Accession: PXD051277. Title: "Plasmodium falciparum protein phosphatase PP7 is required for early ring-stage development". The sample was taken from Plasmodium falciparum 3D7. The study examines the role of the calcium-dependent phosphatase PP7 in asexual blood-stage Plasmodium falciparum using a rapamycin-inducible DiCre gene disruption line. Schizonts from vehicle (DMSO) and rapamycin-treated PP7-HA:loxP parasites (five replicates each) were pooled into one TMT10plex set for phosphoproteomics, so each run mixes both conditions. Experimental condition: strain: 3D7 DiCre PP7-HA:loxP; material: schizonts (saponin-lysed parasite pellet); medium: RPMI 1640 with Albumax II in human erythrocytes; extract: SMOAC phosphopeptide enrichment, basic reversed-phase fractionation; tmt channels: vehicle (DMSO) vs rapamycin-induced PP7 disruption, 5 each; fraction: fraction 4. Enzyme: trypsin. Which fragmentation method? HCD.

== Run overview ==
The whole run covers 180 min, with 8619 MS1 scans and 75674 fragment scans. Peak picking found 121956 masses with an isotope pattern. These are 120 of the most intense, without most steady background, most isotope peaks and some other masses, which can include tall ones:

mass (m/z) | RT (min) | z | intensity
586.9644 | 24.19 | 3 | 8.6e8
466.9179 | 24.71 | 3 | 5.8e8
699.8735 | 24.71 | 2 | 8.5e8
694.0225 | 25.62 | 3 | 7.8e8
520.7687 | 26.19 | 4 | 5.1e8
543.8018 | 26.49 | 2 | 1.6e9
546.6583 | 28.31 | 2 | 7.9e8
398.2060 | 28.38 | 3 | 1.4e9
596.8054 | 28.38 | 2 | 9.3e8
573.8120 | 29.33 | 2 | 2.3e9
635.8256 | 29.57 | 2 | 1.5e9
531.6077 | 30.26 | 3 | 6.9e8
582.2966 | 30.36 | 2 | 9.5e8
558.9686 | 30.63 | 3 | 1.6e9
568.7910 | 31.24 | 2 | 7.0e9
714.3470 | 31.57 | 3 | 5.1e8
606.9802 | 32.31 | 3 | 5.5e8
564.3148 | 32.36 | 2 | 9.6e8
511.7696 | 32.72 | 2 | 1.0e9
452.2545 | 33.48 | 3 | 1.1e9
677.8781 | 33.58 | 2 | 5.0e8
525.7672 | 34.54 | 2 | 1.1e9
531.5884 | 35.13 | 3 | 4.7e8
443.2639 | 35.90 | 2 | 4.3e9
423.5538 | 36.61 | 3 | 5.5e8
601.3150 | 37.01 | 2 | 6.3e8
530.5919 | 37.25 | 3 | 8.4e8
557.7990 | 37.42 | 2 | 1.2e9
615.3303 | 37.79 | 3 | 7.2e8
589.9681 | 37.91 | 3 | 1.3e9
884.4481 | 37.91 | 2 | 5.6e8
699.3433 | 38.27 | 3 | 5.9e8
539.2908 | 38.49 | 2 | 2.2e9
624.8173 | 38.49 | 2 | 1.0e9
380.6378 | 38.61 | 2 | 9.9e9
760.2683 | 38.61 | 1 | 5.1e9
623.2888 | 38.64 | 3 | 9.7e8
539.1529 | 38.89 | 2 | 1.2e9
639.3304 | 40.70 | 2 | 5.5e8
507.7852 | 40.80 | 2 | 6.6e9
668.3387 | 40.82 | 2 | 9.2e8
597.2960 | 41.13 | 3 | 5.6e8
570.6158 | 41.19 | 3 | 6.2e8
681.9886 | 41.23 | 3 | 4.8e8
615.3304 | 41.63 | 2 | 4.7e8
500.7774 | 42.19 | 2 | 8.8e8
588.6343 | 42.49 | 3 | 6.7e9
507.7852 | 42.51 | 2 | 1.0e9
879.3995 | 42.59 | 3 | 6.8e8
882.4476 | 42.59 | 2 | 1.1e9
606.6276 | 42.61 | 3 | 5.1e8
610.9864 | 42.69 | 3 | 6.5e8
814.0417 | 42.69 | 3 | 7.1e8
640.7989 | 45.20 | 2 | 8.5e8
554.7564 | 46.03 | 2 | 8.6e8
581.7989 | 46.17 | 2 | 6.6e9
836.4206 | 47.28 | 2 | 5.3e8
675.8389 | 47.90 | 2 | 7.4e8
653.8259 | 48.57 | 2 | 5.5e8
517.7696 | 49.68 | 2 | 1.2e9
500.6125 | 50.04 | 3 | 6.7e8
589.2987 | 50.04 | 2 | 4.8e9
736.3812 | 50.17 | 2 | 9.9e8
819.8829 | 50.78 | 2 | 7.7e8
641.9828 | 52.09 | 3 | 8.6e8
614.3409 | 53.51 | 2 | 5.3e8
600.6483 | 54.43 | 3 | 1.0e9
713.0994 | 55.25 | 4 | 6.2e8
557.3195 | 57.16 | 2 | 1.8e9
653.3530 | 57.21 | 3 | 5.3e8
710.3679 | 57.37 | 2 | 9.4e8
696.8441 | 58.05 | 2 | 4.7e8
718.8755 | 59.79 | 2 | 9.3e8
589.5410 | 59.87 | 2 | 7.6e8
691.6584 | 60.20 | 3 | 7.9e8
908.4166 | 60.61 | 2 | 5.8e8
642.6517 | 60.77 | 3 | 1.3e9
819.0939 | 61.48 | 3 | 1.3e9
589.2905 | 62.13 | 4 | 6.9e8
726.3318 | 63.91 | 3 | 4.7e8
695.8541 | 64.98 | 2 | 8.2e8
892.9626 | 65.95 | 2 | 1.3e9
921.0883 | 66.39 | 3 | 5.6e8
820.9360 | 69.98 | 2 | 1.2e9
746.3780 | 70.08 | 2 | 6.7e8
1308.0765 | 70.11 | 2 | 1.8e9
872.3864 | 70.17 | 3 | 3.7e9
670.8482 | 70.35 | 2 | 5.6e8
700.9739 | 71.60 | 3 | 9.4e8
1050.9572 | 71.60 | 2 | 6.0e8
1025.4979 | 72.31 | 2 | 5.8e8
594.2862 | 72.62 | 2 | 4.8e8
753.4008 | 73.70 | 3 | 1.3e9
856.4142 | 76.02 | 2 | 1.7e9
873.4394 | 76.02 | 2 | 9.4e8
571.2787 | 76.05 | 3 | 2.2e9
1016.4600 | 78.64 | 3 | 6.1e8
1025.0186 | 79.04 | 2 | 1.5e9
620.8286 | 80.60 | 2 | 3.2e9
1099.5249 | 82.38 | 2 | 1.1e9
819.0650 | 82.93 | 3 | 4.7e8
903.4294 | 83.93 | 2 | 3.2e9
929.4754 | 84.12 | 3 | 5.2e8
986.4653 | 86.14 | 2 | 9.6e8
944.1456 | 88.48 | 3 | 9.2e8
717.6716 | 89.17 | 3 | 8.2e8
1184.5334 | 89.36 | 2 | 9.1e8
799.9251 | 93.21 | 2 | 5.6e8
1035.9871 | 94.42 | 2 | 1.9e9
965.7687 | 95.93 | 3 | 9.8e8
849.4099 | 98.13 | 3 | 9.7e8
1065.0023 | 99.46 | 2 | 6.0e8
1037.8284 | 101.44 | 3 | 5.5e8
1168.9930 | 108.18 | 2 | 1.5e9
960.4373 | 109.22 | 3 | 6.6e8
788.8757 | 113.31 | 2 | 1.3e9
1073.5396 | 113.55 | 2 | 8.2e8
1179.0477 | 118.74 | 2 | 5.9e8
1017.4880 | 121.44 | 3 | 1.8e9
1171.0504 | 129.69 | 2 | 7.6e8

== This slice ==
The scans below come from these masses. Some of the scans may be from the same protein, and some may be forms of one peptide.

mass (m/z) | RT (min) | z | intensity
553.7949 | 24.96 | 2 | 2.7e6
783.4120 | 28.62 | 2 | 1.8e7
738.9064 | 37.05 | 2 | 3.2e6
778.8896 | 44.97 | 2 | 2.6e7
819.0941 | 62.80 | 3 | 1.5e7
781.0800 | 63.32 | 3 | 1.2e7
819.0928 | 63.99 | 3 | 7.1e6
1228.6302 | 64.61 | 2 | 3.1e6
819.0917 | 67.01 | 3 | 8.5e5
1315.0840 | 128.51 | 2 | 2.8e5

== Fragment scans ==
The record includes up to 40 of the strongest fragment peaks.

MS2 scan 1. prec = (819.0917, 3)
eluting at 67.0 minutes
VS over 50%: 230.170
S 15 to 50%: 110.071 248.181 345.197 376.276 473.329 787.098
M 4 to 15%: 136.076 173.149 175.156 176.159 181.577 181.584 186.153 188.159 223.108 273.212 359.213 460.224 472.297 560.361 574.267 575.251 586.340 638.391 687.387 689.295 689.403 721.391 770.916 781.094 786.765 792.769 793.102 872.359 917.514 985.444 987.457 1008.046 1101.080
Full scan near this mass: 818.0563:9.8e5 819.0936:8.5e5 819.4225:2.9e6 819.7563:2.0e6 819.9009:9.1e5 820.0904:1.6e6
Marked peaks: 376.28 y1+, 473.33 y2+, 560.36 y3+, 689.40 y4+, 917.51 y6+, 574.27 b3+, 230.17 cleaved tag
Rank 1: [+229.1629]-NDDNNS[+79.9663]IVK[+229.1629]VEESPK[+229.1629]
Confidence: fairly high

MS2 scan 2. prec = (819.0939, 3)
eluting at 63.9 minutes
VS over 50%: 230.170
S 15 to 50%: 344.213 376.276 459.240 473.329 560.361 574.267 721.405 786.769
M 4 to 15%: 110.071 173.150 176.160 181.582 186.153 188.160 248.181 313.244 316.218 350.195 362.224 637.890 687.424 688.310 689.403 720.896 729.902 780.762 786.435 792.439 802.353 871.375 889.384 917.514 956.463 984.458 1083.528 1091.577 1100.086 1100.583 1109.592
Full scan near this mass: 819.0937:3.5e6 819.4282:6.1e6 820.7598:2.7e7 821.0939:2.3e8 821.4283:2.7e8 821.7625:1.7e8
The same precursor as scan 1, but 3 min earlier. Recurring here: scan 1's b3+, y1+, y2+, y3+, y4+ and y6+.
Marked peaks: 376.28 y1+, 473.33 y2+, 560.36 y3+, 689.40 y4+, 917.51 y6+, 637.89 y7++, 687.42 y8++, 344.21 b1+, 459.24 b2+, 574.27 b3+, 688.31 b4+, 802.35 b5+, 871.38 b6-H3PO4+, 984.46 b7-H3PO4+, 1083.53 b8-H3PO4+, 720.90 b9-H3PO4++, 316.22 a1+, 786.44 parent-H3PO4+++, 230.17 cleaved tag, 786.77 parent-H3PO4+++ isotope
Rank 1: [+229.1629]-NDDNNS[+79.9663]IVK[+229.1629]VEESPK[+229.1629]
Confidence: high

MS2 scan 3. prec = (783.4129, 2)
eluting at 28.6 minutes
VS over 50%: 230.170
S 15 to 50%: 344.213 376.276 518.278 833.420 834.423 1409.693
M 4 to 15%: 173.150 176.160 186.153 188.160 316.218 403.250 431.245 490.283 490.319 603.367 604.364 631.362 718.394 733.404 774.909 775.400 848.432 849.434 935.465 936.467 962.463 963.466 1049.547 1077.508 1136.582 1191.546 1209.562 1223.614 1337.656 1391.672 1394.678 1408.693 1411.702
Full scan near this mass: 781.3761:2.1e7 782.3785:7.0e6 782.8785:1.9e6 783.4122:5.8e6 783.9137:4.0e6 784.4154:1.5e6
Marked peaks: 376.28 y1+, 490.32 y2+, 604.36 y3+, 733.40 y4+, 848.43 y5+, 935.47 y6+, 344.21 b1+, 431.25 b2+, 518.28 b3+, 631.36 b4+, 718.39 b5+, 833.42 b6+, 962.46 b7+, 316.22 a1+, 403.25 a2+, 490.28 a3+, 603.37 a4+, 230.17 cleaved tag, 849.43 y5+ isotope, 936.47 y6+ isotope
Rank 1: [+229.1629]-NSSLSDENNK[+229.1629]
Confidence: high

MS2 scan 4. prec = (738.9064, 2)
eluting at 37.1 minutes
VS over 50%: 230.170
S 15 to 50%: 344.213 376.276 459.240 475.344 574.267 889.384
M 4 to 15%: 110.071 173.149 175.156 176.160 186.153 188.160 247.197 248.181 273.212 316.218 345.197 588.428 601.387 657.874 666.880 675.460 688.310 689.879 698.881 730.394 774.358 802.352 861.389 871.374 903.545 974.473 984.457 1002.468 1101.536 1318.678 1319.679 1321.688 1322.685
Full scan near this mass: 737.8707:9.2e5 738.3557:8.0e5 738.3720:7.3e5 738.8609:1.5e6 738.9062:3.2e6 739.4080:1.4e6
Compared with scan 2, the neutral mass is about 978.46 Da lighter. Shared peaks include that scan's b1+, b2+, b3+, b4+, b5+ and y1+.
Marked peaks: 376.28 y1+, 475.34 y2+, 588.43 y3+, 675.46 y4+, 903.55 y6+, 344.21 b1+, 459.24 b2+, 574.27 b3+, 688.31 b4+, 802.35 b5+, 889.38 b6+, 1002.47 b7+, 1101.54 b8+, 871.37 b6-H2O+, 984.46 b7-H2O+, 316.22 a1+, 774.36 a5+, 861.39 a6+, 974.47 a7+, 730.39 parent-NH3++, 230.17 cleaved tag
Rank 1: [+229.1629]-NDDNNSIVK[+229.1629]
Confidence: high

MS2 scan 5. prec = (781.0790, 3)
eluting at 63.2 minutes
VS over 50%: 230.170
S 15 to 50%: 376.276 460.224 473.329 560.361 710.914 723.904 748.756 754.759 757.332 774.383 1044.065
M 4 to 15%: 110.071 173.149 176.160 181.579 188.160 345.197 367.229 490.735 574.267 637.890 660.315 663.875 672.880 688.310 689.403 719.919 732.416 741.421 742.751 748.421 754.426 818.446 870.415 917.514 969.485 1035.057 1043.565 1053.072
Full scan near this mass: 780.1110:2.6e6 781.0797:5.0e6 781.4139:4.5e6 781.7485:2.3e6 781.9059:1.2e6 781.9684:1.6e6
Against scan 1, the neutral mass is about 114.04 Da lighter. Shared peaks include scan 1's y1+, y2+, y3+, y4+ and y6+. Moved by the same mass: scan 1's b3+ to 460.22 (b2+ here).
Marked peaks: 376.28 y1+, 473.33 y2+, 560.36 y3+, 689.40 y4+, 818.45 y5+, 917.51 y6+, 637.89 y7++, 345.20 b1+, 460.22 b2+, 574.27 b3+, 688.31 b4+, 757.33 b5-H3PO4+, 870.42 b6-H3PO4+, 969.49 b7-H3PO4+, 663.88 b8-H3PO4++, 660.32 a4+, 748.42 parent-H3PO4+++, 230.17 cleaved tag
Rank 1: [+229.1629]-DDNNS[+79.9663]IVK[+229.1629]VEESPK[+229.1629]
Confidence: high

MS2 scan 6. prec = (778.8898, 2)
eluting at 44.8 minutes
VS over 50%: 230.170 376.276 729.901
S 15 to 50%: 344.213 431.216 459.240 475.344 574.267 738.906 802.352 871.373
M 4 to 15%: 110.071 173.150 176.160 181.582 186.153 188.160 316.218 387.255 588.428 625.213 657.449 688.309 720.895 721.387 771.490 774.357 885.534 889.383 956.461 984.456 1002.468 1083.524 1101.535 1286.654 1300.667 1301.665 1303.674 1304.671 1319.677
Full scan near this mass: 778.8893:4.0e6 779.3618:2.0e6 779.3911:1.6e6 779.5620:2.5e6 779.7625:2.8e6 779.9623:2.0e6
Relative to scan 4, the neutral mass is about 79.97 Da heavier. Recurring here: scan 4's b1+, b2+, b3+, b4+, b5+, y1+, y2+ and y3+.
Marked peaks: 376.28 y1+, 475.34 y2+, 588.43 y3+, 344.21 b1+, 459.24 b2+, 574.27 b3+, 688.31 b4+, 802.35 b5+, 657.45 y4-H3PO4+, 771.49 y5-H3PO4+, 885.53 y6-H3PO4+, 871.37 b6-H3PO4+, 984.46 b7-H3PO4+, 1083.52 b8-H3PO4+, 316.22 a1+, 774.36 a5+, 729.90 parent-H3PO4++, 230.17 cleaved tag
Rank 1: [+229.1629]-NDDNNS[+79.9663]IVK[+229.1629]
Confidence: high

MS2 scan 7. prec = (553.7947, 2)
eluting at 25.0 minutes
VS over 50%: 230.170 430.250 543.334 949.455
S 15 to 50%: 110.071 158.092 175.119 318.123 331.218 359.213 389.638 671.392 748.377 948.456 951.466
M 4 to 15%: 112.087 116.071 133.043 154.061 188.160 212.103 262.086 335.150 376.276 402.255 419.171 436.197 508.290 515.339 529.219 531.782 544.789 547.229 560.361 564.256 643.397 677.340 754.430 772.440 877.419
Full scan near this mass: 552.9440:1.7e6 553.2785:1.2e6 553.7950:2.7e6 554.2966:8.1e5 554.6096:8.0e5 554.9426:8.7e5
Marked peaks: 175.12 y1+, 335.15 y2+, 436.20 y3+, 564.26 y4+, 677.34 y5+, 748.38 y6+, 359.21 b1+, 430.25 b2+, 543.33 b3+, 671.39 b4+, 772.44 b5+, 158.09 y1-NH3+, 318.12 y2-NH3+, 419.17 y3-NH3+, 547.23 y4-NH3+, 754.43 b5-H2O+, 331.22 a1+, 402.26 a2+, 515.34 a3+, 643.40 a4+, 544.79 parent-H2O++, 262.09 int TC[+57.0215], 112.09 imm(R-NH3), 133.04 imm(C(cam)), 230.17 cleaved tag
Rank 1: [+229.1629]-EAIQTC[+57.0215]R
Confidence: high

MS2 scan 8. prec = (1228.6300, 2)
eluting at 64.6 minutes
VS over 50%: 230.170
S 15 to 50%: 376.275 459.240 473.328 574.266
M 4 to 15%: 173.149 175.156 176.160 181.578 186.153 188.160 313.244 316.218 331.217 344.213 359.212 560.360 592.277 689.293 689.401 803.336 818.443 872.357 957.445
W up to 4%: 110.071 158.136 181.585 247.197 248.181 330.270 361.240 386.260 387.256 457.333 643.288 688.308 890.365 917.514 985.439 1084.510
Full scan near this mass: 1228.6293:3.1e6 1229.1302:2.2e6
Relative to scan 2, this peptide measures about 0.99 Da heavier. The peaks in common include scan 2's b1+, b2+, b3+, y1+, y2+, y3+, y4+ and y6+. Shifted by that mass: scan 2's b4+ to 689.29, b5+ to 803.34.
Marked peaks: 376.28 y1+, 473.33 y2+, 560.36 y3+, 689.40 y4+, 818.44 y5+, 917.51 y6+, 344.21 b1+, 459.24 b2+, 574.27 b3+, 689.29 b4+, 803.34 b5+, 872.36 b6-H3PO4+, 985.44 b7-H3PO4+, 1084.51 b8-H3PO4+, 316.22 a1+, 457.33 int VK[+229.1629], 230.17 cleaved tag
Rank 1: [+229.1629]-NDDN[+0.9840]NS[+79.9663]IVK[+229.1629]VEESPK[+229.1629]
Confidence: medium
Other candidates: [+229.1629]-NDDNN[+0.9840]S[+79.9663]IVK[+229.1629]VEESPK[+229.1629], very low

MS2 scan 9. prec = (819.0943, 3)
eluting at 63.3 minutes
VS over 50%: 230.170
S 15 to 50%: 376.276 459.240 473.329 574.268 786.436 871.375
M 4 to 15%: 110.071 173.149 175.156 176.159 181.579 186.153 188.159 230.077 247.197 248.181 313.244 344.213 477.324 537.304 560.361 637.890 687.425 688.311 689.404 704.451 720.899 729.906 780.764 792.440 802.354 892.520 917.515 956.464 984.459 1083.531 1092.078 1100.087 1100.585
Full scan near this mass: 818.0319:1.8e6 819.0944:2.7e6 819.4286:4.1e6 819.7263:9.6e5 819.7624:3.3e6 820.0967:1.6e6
The same precursor as scan 2. Recurring here: that scan's b5+, y1+, y2+, y3+, y4+, y6+, y7++ and y8++.
Marked peaks: 376.28 y1+, 473.33 y2+, 560.36 y3+, 689.40 y4+, 917.52 y6+, 637.89 y7++, 687.43 y8++, 344.21 b1+, 459.24 b2+, 574.27 b3+, 688.31 b4+, 802.35 b5+, 892.52 y12-H3PO4++, 871.38 b6-H3PO4+, 984.46 b7-H3PO4+, 1083.53 b8-H3PO4+, 720.90 b9-H3PO4++, 786.44 parent-H3PO4+++, 230.08 int DN, 230.17 cleaved tag
Rank 1: [+229.1629]-NDDNNS[+79.9663]IVK[+229.1629]VEESPK[+229.1629]
Confidence: high

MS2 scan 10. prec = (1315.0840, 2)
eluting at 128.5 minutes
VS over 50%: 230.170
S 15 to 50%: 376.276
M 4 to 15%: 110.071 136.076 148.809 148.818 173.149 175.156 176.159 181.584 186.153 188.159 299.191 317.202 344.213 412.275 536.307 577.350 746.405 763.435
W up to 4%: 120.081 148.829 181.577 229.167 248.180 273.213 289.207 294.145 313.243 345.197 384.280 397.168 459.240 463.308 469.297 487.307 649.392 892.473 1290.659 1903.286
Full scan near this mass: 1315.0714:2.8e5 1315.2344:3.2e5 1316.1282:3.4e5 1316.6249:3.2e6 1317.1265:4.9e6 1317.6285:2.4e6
Marked peaks: 376.28 y1+, 536.31 y2+, 649.39 y3+, 763.44 y4+, 892.47 y5+, 397.17 b1+, 1290.66 y9-H3PO4+, 412.28 b2-H3PO4+, 469.30 b3-H3PO4+, 746.41 b5-H3PO4+, 136.08 imm(Y), 230.17 cleaved tag
Rank 1: [+229.1629]-S[+79.9663]IGYNYYAS[+79.9663]ESIENLC[+57.0215]K[+229.1629]
Confidence: low
Other candidates: [+229.1629]-S[+79.9663]IGYNYYASES[+79.9663]IENLC[+57.0215]K[+229.1629], very low; [+229.1629]-S[+79.9663]IGYNY[+79.9663]YASESIENLC[+57.0215]K[+229.1629], very low; [+229.1629]-S[+79.9663]IGYNYY[+79.9663]ASESIENLC[+57.0215]K[+229.1629], very low

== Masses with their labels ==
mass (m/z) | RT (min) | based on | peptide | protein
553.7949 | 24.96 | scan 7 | [+229.1629]-EAIQTC[+57.0215]R | ATP4
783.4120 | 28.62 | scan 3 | [+229.1629]-NSSLSDENNK[+229.1629] | ATP4
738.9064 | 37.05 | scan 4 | [+229.1629]-NDDNNSIVK[+229.1629] | ATP4
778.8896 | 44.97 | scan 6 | [+229.1629]-NDDNNS[+79.9663]IVK[+229.1629] | ATP4
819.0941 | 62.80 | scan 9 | [+229.1629]-NDDNNS[+79.9663]IVK[+229.1629]VEESPK[+229.1629] | ATP4
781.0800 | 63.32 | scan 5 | [+229.1629]-DDNNS[+79.9663]IVK[+229.1629]VEESPK[+229.1629] | ATP4
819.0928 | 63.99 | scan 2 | [+229.1629]-NDDNNS[+79.9663]IVK[+229.1629]VEESPK[+229.1629] | ATP4
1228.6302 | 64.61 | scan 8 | [+229.1629]-NDDN[+0.9840]NS[+79.9663]IVK[+229.1629]VEESPK[+229.1629] (uncertain) | ATP4
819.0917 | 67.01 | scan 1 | [+229.1629]-NDDNNS[+79.9663]IVK[+229.1629]VEESPK[+229.1629] | ATP4
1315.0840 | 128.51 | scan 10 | [+229.1629]-S[+79.9663]IGYNYYAS[+79.9663]ESIENLC[+57.0215]K[+229.1629] (site uncertain) | ATP4

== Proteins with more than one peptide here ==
- Scans 1, 2, 3, 4, 5, 6, 7, 8, 9 and 10: 6 peptides of P-type sodium-transporting ATPase4 (ATP4, A0A143ZZK9). These scans cover residues 98-129, 472-481 and 759-765 of its 1264 residues.